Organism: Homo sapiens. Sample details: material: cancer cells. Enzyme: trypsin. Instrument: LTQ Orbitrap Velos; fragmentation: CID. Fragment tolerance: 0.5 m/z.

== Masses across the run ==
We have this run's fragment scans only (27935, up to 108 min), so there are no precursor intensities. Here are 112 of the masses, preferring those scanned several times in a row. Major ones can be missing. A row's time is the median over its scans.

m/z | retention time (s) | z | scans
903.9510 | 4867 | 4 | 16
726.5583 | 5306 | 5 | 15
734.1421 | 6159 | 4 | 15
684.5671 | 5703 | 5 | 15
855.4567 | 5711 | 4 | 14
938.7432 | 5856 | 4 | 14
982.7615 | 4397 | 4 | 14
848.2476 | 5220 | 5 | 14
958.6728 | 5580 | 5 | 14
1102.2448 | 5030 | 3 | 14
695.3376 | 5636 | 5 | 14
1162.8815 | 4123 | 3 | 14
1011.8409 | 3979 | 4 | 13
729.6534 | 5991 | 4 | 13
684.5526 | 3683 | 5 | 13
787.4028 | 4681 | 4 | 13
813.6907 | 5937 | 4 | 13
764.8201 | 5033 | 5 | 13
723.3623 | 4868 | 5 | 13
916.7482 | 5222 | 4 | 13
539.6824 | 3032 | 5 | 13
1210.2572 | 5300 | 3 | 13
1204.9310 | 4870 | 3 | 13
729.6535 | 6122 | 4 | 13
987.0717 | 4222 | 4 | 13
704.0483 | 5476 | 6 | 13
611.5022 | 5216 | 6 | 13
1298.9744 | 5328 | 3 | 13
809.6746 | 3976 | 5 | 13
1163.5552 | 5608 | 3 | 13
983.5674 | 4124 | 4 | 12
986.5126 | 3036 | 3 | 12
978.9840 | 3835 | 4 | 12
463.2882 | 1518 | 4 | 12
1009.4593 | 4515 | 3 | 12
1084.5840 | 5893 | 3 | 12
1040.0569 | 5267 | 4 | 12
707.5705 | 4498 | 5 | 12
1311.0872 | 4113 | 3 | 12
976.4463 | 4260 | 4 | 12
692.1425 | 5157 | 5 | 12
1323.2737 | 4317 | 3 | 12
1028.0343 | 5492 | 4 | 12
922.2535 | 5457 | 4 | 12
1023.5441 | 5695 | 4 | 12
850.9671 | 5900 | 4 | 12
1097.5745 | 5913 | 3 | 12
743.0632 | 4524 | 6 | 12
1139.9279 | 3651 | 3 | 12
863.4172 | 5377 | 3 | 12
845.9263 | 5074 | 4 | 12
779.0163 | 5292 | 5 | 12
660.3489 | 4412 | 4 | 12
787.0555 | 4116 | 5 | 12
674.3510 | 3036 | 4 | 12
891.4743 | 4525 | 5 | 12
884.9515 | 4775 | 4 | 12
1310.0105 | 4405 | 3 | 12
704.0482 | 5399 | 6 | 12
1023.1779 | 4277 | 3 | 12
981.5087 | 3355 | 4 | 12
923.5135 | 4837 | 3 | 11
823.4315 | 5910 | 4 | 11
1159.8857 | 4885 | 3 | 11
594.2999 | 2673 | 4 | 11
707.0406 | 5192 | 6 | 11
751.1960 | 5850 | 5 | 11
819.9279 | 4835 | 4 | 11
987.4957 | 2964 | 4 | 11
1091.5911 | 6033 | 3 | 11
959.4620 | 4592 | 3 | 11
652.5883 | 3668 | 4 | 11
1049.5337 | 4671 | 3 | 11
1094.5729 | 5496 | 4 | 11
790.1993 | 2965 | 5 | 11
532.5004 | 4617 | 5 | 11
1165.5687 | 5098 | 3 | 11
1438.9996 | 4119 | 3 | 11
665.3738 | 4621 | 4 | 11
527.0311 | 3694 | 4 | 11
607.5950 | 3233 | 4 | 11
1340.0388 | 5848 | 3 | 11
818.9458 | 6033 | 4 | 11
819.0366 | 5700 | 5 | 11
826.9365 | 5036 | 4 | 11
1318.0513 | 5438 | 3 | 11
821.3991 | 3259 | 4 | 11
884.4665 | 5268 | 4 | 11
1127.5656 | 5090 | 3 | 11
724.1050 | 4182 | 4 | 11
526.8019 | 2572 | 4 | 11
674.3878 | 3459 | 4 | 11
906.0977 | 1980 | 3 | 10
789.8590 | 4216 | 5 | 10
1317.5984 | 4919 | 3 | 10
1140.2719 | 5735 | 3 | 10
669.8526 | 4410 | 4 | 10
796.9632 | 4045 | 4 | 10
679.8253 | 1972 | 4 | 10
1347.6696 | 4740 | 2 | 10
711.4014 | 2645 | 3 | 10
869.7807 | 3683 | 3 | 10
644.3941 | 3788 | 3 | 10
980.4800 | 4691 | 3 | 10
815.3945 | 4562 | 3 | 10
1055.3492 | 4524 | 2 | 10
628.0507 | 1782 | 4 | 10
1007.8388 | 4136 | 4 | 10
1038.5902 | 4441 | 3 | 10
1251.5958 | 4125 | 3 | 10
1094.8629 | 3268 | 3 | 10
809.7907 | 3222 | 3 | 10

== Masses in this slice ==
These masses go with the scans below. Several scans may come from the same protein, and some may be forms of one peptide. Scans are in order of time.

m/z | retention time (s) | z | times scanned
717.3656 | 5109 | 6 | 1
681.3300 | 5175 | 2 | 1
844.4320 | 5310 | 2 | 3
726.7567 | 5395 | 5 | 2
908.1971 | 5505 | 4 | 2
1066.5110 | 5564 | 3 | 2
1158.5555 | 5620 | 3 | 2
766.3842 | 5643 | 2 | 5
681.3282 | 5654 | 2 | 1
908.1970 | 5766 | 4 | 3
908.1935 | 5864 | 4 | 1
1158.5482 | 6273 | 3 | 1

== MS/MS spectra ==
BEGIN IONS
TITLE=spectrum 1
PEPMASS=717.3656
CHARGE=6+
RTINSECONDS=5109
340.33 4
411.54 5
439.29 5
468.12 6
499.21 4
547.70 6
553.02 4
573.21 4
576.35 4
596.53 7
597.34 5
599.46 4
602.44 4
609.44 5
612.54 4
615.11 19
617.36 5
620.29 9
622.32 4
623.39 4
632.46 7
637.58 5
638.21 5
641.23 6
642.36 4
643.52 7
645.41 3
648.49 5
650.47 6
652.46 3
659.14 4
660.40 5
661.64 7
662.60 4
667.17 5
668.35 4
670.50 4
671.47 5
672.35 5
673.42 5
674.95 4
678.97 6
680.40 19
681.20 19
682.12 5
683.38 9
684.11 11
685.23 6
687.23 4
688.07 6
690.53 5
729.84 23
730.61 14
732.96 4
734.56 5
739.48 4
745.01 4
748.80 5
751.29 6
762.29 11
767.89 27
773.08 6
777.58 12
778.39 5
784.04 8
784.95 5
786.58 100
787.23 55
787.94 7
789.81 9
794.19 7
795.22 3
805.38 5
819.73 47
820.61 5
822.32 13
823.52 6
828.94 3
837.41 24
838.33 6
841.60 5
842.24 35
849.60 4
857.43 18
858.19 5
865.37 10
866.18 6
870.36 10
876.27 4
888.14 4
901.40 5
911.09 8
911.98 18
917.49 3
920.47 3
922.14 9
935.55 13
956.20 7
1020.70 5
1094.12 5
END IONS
Fragment assignments:
729.84	y19^3
786.58	y21^3 +GL
819.73	y22^3 +V
857.43	y23^3 +L
620.29	b6
751.29	b7 +M
822.32	b8 +A
935.55	b9 +L
865.37	b16^2
922.14	b17^2 +L
823.52	b8 M+1
Peptide call: FQSSAVMALQEACEAYLVGLFEDTNLCAIHAKRVTIMPK with an M+1 precursor, probability 0.90

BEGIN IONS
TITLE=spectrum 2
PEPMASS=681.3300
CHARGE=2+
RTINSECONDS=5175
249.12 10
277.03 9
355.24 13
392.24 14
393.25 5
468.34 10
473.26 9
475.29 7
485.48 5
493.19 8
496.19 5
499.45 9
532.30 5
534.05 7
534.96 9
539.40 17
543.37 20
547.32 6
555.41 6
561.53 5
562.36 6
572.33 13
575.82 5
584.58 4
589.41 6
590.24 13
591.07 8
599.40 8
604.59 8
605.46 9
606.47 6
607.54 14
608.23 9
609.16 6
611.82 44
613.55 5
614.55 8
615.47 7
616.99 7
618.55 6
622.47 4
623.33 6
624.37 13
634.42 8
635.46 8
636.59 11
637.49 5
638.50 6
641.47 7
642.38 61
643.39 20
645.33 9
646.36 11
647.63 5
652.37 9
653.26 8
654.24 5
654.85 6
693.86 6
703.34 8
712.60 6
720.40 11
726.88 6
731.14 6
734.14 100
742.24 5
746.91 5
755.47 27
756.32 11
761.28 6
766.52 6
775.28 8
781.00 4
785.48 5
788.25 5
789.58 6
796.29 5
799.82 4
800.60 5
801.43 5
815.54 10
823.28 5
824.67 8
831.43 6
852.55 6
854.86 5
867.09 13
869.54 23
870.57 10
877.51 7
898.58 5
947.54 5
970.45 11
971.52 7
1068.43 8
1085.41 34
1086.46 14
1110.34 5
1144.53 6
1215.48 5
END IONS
Fragment assignments:
355.24	y3 +HAK
468.34	y4 +I
539.40	y5 +A
642.38	y6 +C
755.47	y7 +L
869.54	y8 +N
970.45	y9 +T
1085.41	y10 +D
543.37	y10^2
277.03	b2 +FE
392.24	b3 +D
493.19	b4 +T
720.40	b6 +NL
823.28	b7 +C
1144.53	b10 +AIH
624.37	y6-18
852.55	y8-17
475.29	b4-18
590.24	b5-17
703.34	b6-17
249.12	a2
393.25	b3 M+1
643.39	y6 M+1
756.32	y7 M+1
870.57	y8 M+1
971.52	y9 M+1
1086.46	y10 M+1
Peptide call: FEDTNLCAIHAK, probability 0.90

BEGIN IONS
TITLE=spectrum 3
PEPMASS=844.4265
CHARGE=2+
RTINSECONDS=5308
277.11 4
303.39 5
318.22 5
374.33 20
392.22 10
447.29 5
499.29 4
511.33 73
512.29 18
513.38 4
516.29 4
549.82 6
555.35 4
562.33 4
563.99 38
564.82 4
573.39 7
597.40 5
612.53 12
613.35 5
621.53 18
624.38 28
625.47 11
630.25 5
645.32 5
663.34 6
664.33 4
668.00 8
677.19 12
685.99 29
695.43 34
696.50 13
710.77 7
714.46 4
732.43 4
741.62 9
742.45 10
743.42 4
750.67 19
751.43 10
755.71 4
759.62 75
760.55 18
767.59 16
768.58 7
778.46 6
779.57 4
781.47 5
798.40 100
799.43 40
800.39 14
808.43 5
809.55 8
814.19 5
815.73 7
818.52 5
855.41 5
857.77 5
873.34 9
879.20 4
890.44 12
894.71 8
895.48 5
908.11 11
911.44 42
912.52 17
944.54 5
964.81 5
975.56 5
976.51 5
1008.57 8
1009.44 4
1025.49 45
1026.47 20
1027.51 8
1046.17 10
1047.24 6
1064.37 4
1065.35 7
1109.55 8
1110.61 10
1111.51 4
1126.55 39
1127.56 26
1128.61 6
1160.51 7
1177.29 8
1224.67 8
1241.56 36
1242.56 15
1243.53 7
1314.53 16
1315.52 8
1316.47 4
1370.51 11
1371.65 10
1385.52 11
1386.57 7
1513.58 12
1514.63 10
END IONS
Fragment assignments:
374.33	y3 +AKR
511.33	y4 +H
624.38	y5 +I
695.43	y6 +A
798.40	y7 +C
911.44	y8 +L
1025.49	y9 +N
1126.55	y10 +T
563.99	y10^2
1241.56	y11 +D
621.53	y11^2
1370.51	y12 +E
685.99	y12^2
759.62	y13^2 +F
318.22	b3 +GLF
447.29	b4 +E
562.33	b5 +D
663.34	b6 +T
890.44	b8 +NL
1064.37	b10 +CA
1314.53	b12 +IH
1385.52	b13 +A
1513.58	b14 +K
1008.57	y9-17
1109.55	y10-17
645.32	b6-18
873.34	b8-17
1160.51	b11-17
512.29	y4 M+1
625.47	y5 M+1
696.50	y6 M+1
799.43	y7 M+1
912.52	y8 M+1
1009.44	y9-17 M+1
1026.47	y9 M+1
1127.56	y10 M+1
1242.56	y11 M+1
1315.52	b12 M+1
1371.65	y12 M+1
1386.57	b13 M+1
1514.63	b14 M+1
Peptide call: GLFEDTNLCAIHAKR, probability 0.90

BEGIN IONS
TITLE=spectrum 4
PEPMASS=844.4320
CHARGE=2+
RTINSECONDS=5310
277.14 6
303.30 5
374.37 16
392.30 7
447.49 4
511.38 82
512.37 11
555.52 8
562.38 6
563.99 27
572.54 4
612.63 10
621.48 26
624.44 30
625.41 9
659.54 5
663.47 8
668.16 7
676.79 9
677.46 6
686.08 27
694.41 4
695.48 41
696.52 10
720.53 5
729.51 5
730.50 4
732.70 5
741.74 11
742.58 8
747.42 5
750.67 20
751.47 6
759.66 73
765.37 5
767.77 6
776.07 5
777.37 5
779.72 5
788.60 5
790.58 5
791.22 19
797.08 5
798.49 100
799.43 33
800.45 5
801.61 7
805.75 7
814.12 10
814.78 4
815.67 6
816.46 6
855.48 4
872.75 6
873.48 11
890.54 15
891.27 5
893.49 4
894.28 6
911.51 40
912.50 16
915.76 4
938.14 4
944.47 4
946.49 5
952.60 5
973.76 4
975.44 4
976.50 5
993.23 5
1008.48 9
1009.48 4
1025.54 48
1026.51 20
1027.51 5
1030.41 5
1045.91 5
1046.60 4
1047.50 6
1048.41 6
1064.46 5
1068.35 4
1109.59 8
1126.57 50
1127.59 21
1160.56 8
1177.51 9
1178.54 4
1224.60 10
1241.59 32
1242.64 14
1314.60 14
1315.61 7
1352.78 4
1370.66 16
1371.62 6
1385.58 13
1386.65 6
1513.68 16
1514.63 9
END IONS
The same precursor as scan 3 and at about the same time. Shared peaks include that scan's y9, y10, y10^2, y11, y11^2, y12, y12^2 and y13^2.
Fragment assignments:
303.30	y2 +KR
374.37	y3 +A
511.38	y4 +H
624.44	y5 +I
695.48	y6 +A
798.49	y7 +C
911.51	y8 +L
1025.54	y9 +N
1126.57	y10 +T
563.99	y10^2
1241.59	y11 +D
621.48	y11^2
1370.66	y12 +E
686.08	y12^2
759.66	y13^2 +F
562.38	b5
663.47	b6 +T
777.37	b7 +N
890.54	b8 +L
1064.46	b10 +CA
1177.51	b11 +I
1314.60	b12 +H
1385.58	b13 +A
1513.68	b14 +K
1008.48	y9-17
1109.59	y10-17
1224.60	y11-17
1352.78	y12-18
676.79	y12-18^2
873.48	b8-17
975.44	b9-18
976.50	b9-17
1047.50	b10-17
1160.56	b11-17
512.37	y4 M+1
625.41	y5 M+1
696.52	y6 M+1
799.43	y7 M+1
912.50	y8 M+1
1009.48	y9-17 M+1
1026.51	y9 M+1
1127.59	y10 M+1
1178.54	b11 M+1
1242.64	y11 M+1
1315.61	b12 M+1
1371.62	y12 M+1
1386.65	b13 M+1
1514.63	b14 M+1
Peptide call: GLFEDTNLCAIHAKR, probability 0.90

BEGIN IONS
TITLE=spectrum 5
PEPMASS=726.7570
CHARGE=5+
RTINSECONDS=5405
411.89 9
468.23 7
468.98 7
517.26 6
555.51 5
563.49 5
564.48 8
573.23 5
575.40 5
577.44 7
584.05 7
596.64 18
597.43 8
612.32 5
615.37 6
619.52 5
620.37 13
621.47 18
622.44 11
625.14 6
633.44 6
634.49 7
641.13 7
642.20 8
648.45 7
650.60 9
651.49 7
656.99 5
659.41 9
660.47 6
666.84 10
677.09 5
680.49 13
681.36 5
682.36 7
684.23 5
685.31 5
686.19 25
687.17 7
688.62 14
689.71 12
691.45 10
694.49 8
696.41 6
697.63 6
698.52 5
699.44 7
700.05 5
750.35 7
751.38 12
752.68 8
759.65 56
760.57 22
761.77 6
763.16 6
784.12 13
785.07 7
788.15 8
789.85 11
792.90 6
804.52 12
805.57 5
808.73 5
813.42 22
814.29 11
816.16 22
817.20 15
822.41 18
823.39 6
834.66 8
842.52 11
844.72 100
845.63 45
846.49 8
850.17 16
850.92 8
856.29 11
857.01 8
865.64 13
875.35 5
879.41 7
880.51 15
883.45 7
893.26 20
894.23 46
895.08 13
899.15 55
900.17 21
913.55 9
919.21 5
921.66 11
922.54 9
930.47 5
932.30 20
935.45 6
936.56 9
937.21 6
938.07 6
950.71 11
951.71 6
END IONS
Fragment assignments:
621.47	y11^2
759.65	y13^2 +FE
844.72	y15^2 +GL
894.23	y16^2 +V
950.71	y17^2 +L
899.15	y24^3
620.37	b6
751.38	b7 +M
822.41	b8 +A
935.45	b9 +L
865.64	b16^2
823.39	b8 M+1
Peptide call: FQSSAVMALQEACEAYLVGLFEDTNLCAIHAKR with an M+1 precursor, probability 0.15; or FQSSAVMALQEACEAYLVGLFEDTN[+0.9840]LCAIHAKR, probability 0.15; or FQSSAVMALQ[+0.9840]EACEAYLVGLFEDTNLCAIHAKR, probability 0.05

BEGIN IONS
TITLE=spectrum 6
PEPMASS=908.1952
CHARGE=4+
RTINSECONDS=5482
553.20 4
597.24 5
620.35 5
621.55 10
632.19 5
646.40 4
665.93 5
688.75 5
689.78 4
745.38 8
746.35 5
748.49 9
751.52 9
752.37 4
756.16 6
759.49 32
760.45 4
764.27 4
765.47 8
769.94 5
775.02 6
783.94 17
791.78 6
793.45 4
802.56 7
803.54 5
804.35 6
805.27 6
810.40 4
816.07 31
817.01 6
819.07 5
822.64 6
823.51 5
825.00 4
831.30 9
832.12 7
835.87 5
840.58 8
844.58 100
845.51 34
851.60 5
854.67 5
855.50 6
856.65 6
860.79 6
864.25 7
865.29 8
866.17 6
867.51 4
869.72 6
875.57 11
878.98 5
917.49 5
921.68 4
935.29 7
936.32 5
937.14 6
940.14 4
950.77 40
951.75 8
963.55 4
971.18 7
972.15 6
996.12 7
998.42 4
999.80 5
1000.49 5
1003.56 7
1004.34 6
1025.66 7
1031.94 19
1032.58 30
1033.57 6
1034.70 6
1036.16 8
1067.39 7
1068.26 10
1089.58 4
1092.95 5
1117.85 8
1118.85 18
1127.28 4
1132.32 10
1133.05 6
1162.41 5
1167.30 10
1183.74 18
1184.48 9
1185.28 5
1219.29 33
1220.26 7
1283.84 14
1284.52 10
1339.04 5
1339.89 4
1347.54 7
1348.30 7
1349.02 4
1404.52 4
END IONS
Fragment assignments:
1025.66	y9
621.55	y11^2 +DT
759.49	y13^2 +FE
816.07	y14^2 +L
844.58	y15^2 +G
950.77	y17^2 +LV
1031.94	y18^2 +Y
1132.32	y20^2 +EA
1183.74	y21^2 +C
1219.29	y22^2 +A
1283.84	y23^2 +E
1118.85	y31^3
620.35	b6
751.52	b7 +M
748.49	b14^2
865.29	b16^2 +AY
752.37	b7 M+1
Peptide call: FQSSAVMALQEACEAYLVGLFEDTNLCAIHAKR with an M+1 precursor, probability 0.90

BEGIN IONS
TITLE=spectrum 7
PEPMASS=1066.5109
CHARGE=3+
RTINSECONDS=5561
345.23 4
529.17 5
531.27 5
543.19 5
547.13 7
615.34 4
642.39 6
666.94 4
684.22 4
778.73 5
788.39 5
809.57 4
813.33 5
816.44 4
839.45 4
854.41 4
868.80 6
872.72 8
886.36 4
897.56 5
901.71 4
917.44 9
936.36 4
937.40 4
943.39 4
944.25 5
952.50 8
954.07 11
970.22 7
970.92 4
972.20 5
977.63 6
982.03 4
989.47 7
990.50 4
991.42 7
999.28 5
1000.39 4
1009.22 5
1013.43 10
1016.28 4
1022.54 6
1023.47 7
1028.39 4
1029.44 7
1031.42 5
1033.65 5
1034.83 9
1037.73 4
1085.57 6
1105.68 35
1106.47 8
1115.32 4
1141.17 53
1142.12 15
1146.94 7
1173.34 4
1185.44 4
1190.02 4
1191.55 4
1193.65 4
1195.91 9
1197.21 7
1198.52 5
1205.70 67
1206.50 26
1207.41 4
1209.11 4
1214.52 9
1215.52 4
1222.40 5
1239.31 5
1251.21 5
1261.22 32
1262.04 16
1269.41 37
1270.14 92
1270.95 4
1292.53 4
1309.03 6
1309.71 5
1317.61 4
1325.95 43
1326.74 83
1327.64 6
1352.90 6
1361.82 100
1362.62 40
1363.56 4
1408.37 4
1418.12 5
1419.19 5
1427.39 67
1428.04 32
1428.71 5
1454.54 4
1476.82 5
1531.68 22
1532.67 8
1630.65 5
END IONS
Fragment assignments:
1085.57	y10
1214.52	y11 +E
1531.68	y14 +GLF
1630.65	y15 +V
872.72	y16^2 +L
954.07	y17^2 +Y
989.47	y18^2 +A
1105.68	y20^2 +CE
1141.17	y21^2 +A
1205.70	y22^2 +E
1269.41	y23^2 +Q
1325.95	y24^2 +L
1427.39	y26^2 +MA
1476.82	y27^2 +V
345.23	b4
547.13	b6 +MA
788.39	b8 +LQ
917.44	b9 +E
1454.54	b14
952.50	y9-18
1361.82	y25^2 or y12
1215.52	y11 M+1
1532.67	y14 M+1
Peptide call: SSAVMALQEACEAYLVGLFEDTNLCAIHAK, probability 0.90

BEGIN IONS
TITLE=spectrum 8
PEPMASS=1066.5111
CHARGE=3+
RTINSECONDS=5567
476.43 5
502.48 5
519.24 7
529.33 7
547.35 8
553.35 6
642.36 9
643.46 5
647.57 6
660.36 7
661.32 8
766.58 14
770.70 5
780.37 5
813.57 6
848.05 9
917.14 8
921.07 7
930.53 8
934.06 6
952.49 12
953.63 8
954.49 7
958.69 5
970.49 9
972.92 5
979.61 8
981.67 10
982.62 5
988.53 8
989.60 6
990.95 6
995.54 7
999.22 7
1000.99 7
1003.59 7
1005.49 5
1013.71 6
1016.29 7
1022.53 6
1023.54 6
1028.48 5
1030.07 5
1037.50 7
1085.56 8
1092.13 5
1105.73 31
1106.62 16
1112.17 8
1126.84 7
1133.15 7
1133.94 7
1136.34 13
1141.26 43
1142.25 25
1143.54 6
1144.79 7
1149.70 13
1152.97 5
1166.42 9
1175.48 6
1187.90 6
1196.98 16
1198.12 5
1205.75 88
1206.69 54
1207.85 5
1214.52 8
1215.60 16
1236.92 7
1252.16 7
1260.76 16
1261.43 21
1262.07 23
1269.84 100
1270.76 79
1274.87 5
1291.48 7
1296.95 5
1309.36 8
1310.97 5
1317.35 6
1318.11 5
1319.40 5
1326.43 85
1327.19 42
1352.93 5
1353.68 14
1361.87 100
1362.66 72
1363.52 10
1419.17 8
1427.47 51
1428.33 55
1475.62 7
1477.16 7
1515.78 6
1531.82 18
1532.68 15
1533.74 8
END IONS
Same precursor as scan 7 and at about the same time. Recurring here: scan 7's y11, y14, y20^2, y21^2, y22^2, y23^2, y24^2 and y26^2.
Fragment assignments:
642.36	y6
970.49	y9 +TNL
1085.56	y10 +D
1214.52	y11 +E
1531.82	y14 +GLF
766.58	y14^2
1105.73	y20^2
1141.26	y21^2 +A
1205.75	y22^2 +E
1269.84	y23^2 +Q
1326.43	y24^2 +L
1427.47	y26^2 +MA
547.35	b6
660.36	b7 +L
988.53	b10 +QEA
1291.48	b13 +CEA
952.49	y9-18
1260.76	y23-18^2
1361.87	y25^2 or y12
643.46	y6 M+1
953.63	y9-18 M+1
1532.68	y14 M+1
Peptide call: SSAVMALQEACEAYLVGLFEDTNLCAIHAK, probability 0.90

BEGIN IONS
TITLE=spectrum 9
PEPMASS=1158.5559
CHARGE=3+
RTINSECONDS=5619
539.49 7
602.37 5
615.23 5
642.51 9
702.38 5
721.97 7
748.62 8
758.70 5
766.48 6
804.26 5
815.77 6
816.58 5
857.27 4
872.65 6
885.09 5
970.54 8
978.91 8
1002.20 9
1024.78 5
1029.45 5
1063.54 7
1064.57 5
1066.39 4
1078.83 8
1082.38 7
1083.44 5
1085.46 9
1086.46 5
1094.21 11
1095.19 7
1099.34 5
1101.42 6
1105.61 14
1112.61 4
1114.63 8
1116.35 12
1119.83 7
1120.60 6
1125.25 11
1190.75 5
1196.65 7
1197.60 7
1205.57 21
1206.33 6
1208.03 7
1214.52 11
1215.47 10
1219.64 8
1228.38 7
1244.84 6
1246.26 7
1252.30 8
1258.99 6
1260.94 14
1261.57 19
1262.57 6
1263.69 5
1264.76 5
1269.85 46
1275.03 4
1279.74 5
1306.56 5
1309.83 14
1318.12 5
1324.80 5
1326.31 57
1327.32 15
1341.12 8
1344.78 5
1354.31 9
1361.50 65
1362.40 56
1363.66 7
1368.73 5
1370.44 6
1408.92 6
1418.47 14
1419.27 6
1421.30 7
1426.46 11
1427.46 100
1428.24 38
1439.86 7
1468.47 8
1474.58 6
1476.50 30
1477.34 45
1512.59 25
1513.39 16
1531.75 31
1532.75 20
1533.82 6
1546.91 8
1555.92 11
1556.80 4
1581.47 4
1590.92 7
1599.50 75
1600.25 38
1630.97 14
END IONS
Fragment assignments:
642.51	y6
970.54	y9 +TNL
1085.46	y10 +D
1214.52	y11 +E
1474.58	y13 +LF
1531.75	y14 +G
1630.97	y15 +V
872.65	y16^2 +L
1105.61	y20^2
1205.57	y22^2 +EA
1269.85	y23^2 +Q
1326.31	y24^2 +L
1427.46	y26^2 +MA
1476.50	y27^2 +V
1512.59	y28^2 +A
1555.92	y29^2 +S
1599.50	y30^2 +S
1063.54	b10
1361.50	y12 or y25^2
1064.57	b10 M+1
1086.46	y10 M+1
1215.47	y11 M+1
1532.75	y14 M+1
Peptide call: FQSSAVMALQEACEAYLVGLFEDTNLCAIHAK with an M+1 precursor, probability 0.80; or FQSSAVMALQ[+0.9840]EACEAYLVGLFEDTNLCAIHAK, probability 0.10

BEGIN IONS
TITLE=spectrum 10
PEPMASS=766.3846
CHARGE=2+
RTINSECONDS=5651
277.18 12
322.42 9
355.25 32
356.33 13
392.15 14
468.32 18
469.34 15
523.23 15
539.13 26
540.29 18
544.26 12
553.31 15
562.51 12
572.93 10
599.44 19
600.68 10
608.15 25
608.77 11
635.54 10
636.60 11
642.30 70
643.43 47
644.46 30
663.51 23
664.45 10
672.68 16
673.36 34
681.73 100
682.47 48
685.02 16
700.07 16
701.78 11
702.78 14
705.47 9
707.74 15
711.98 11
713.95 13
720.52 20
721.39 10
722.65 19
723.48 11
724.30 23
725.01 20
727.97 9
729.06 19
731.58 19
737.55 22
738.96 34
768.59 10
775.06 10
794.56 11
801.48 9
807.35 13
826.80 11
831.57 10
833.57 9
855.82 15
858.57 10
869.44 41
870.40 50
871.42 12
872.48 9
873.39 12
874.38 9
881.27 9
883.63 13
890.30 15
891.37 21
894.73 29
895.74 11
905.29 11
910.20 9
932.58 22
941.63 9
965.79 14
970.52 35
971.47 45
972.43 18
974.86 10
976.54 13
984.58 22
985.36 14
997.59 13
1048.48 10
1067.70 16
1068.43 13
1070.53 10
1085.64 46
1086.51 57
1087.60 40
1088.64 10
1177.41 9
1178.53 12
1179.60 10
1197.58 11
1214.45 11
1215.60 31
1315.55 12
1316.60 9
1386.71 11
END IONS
Against scan 3, the neutral mass is about 156.08 Da lighter. Shifted by that mass: that scan's y4 to 355.25 (y3 here), y5 to 468.32 (y4 here), y7 to 642.30 (y6 here), y9 to 869.44 (y8 here), y10 to 970.52 (y9 here).
Fragment assignments:
355.25	y3 +HAK
468.32	y4 +I
642.30	y6 +CA
869.44	y8 +NL
970.52	y9 +T
1085.64	y10 +D
1214.45	y11 +E
681.73	y12^2 +F
1197.58	y11-17
544.26	b5-18
873.39	b8-17
Peptide call: GLFEDTNLCAIHAK, probability 0.90

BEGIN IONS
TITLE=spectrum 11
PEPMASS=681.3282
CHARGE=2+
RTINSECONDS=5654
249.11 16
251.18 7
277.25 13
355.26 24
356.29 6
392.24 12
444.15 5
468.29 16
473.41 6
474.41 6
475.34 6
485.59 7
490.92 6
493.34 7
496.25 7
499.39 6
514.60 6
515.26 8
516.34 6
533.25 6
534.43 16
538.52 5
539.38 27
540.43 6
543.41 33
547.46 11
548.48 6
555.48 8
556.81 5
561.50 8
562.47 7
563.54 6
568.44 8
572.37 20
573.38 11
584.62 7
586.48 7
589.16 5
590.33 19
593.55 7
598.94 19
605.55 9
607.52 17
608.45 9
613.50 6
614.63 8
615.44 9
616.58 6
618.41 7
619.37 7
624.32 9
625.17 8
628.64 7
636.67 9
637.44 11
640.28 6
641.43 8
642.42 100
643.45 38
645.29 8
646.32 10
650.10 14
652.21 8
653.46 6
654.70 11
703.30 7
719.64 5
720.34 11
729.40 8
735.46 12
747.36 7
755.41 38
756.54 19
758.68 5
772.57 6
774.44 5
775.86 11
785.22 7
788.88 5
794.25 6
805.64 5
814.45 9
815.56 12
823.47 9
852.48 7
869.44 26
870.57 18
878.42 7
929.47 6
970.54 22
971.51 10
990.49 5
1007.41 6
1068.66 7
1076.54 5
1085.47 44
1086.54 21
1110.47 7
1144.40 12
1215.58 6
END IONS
Same precursor as scan 2, but 8 min later. Recurring here: scan 2's y4, y5, y6, y7, y8, y9, y10 and y10^2.
Fragment assignments:
355.26	y3 +HAK
468.29	y4 +I
539.38	y5 +A
642.42	y6 +C
755.41	y7 +L
869.44	y8 +N
970.54	y9 +T
1085.47	y10 +D
543.41	y10^2
277.25	b2 +FE
392.24	b3 +D
493.34	b4 +T
720.34	b6 +NL
823.47	b7 +C
1007.41	b9 +AI
1144.40	b10 +H
1215.58	b11 +A
852.48	y8-17
475.34	b4-18
589.16	b5-18
590.33	b5-17
703.30	b6-17
990.49	b9-17
249.11	a2
356.29	y3 M+1
540.43	y5 M+1
643.45	y6 M+1
756.54	y7 M+1
870.57	y8 M+1
971.51	y9 M+1
1086.54	y10 M+1
Peptide call: FEDTNLCAIHAK, probability 0.90

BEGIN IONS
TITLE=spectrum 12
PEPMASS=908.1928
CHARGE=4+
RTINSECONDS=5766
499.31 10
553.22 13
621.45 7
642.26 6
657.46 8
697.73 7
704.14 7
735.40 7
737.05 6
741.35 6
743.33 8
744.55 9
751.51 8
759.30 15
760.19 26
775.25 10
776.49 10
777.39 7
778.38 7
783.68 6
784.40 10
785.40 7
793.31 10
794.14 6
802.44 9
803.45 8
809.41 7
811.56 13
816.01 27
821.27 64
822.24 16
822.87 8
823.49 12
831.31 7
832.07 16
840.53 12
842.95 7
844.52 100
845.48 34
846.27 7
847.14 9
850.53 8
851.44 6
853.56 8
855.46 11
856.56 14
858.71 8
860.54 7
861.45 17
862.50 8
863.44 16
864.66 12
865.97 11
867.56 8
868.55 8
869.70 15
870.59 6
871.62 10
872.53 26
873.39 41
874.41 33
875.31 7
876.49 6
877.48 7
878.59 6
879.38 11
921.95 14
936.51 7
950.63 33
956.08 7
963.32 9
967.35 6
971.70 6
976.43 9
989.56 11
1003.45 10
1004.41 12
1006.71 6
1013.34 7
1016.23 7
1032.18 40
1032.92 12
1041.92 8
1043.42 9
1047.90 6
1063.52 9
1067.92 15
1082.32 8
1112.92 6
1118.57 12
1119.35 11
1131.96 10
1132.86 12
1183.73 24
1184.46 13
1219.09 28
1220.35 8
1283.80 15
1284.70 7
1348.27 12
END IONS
Fragment assignments:
844.52	y15^2
950.63	y17^2 +LV
1032.18	y18^2 +Y
1067.92	y19^2 +A
1131.96	y20^2 +E
1183.73	y21^2 +C
1219.09	y22^2 +A
1283.80	y23^2 +E
751.51	b7
1063.52	b10 +ALQ
921.95	b17^2
971.70	b18^2 +V
Peptide call: FQSSAVMALQEACEAYLVGLFEDTNLCAIHAKR with an M+1 precursor, probability 0.70; or FQSSAVMALQ[+0.9840]EACEAYLVGLFEDTNLCAIHAKR, probability 0.10; or FQ[+0.9840]SSAVMALQEACEAYLVGLFEDTNLCAIHAKR, probability 0.10

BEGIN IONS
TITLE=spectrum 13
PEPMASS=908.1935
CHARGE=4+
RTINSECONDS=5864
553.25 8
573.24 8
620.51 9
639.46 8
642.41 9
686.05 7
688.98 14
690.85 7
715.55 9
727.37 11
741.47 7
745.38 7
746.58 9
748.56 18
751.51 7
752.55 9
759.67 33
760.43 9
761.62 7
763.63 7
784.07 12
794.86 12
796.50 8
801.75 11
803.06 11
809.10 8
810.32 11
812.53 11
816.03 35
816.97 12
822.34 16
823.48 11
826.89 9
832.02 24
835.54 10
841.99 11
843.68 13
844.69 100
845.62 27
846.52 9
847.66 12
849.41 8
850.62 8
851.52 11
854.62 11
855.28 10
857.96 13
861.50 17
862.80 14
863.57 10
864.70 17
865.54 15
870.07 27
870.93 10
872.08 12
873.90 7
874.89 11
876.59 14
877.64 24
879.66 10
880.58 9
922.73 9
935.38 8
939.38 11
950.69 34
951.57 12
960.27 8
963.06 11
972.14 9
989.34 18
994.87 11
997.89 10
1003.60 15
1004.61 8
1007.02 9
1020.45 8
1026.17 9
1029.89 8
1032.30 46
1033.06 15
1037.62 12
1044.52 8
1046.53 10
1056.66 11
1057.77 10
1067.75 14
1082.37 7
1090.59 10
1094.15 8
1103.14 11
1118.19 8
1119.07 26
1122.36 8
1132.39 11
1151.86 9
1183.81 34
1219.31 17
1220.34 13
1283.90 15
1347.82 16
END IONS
Fragment assignments:
686.05	y12^2
759.67	y13^2 +F
816.03	y14^2 +L
844.69	y15^2 +G
950.69	y17^2 +LV
1032.30	y18^2 +Y
1067.75	y19^2 +A
1132.39	y20^2 +E
1183.81	y21^2 +C
1219.31	y22^2 +A
1283.90	y23^2 +E
1347.82	y24^2 +Q
960.27	y26^3 +AL
751.51	b7
822.34	b8 +A
935.38	b9 +L
1056.66	b20^2
Peptide call: FQSSAVMALQEACEAYLVGLFEDTNLCAIHAKR with an M+1 precursor, probability 0.85

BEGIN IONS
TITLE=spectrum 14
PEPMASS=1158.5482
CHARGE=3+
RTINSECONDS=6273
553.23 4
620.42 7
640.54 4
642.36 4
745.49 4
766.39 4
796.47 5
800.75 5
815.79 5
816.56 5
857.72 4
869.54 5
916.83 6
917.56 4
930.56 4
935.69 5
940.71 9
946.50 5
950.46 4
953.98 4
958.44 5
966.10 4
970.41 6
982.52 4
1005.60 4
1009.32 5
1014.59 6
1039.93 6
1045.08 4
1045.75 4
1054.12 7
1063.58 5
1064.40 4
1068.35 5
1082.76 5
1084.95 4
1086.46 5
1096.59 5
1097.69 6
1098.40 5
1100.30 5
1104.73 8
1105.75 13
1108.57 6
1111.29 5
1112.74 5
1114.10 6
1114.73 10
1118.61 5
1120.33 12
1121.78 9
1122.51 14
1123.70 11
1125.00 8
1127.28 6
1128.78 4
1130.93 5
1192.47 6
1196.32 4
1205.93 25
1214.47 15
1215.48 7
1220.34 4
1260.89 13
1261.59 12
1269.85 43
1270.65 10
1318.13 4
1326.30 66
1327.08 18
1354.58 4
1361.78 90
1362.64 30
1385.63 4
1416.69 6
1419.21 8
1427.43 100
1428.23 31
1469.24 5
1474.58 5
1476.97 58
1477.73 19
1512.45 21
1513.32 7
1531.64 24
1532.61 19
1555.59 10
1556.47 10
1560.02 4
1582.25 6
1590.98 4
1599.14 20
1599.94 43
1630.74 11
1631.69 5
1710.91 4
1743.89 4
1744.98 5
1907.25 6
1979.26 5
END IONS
Fragment assignments:
642.36	y6
869.54	y8 +NL
970.41	y9 +T
1214.47	y11 +ED
1474.58	y13 +LF
1531.64	y14 +G
1630.74	y15 +V
1743.89	y16 +L
953.98	y17^2 +Y
1054.12	y19^2 +EA
1105.75	y20^2 +C
1205.93	y22^2 +EA
1269.85	y23^2 +Q
1326.30	y24^2 +L
1427.43	y26^2 +MA
1476.97	y27^2 +V
1512.45	y28^2 +A
1555.59	y29^2 +S
1599.14	y30^2 +S
620.42	b6
1063.58	b10
1192.47	b11 +E
1260.89	y23-18^2 or y23-17^2
1361.78	y25^2 or y12
1215.48	y11 M+1
1532.61	y14 M+1
1631.69	y15 M+1
1744.98	y16 M+1
Peptide call: FQSSAVMALQEACEAYLVGLFEDTNLCAIHAK with an M+1 precursor, probability 0.20; or FQSSAVMALQ[+0.9840]EACEAYLVGLFEDTNLCAIHAK, probability 0.15

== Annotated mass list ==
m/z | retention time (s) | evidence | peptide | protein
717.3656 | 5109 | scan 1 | FQSSAVMALQEACEAYLVGLFEDTNLCAIHAKRVTIMPK with an M+1 precursor | H3C1
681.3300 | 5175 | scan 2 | FEDTNLCAIHAK | H3C1 (or a close relative)
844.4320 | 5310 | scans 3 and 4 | GLFEDTNLCAIHAKR | H3C1 (or a close relative)
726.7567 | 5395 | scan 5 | FQSSAVMALQEACEAYLVGLFEDTNLCAIHAKR with an M+1 precursor (only a guess) | H3C1, if the peptide is right
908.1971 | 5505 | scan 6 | FQSSAVMALQEACEAYLVGLFEDTNLCAIHAKR with an M+1 precursor | H3C1
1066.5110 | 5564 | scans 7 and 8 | SSAVMALQEACEAYLVGLFEDTNLCAIHAK | H3C1
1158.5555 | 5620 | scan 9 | FQSSAVMALQEACEAYLVGLFEDTNLCAIHAK with an M+1 precursor (modification uncertain) | H3C1
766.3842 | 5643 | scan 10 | GLFEDTNLCAIHAK | H3C1 (or a close relative)
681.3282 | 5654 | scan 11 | FEDTNLCAIHAK | H3C1 (or a close relative)
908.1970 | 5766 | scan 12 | FQSSAVMALQEACEAYLVGLFEDTNLCAIHAKR with an M+1 precursor (modification uncertain) | H3C1
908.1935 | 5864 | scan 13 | FQSSAVMALQEACEAYLVGLFEDTNLCAIHAKR with an M+1 precursor | H3C1
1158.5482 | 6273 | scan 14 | FQSSAVMALQEACEAYLVGLFEDTNLCAIHAK with an M+1 precursor (only a guess) | H3C1, if the peptide is right

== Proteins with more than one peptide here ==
- Scans 1, 2, 3, 4, 6, 7, 8, 9, 10, 11, 12 and 13: 7 peptides of Histone H3.1 (H3C1, P68431). These scans cover residues 85-123 of its 136 residues. 3 of the peptides could also come from a close relative. Scans 5 and 14 may belong here too.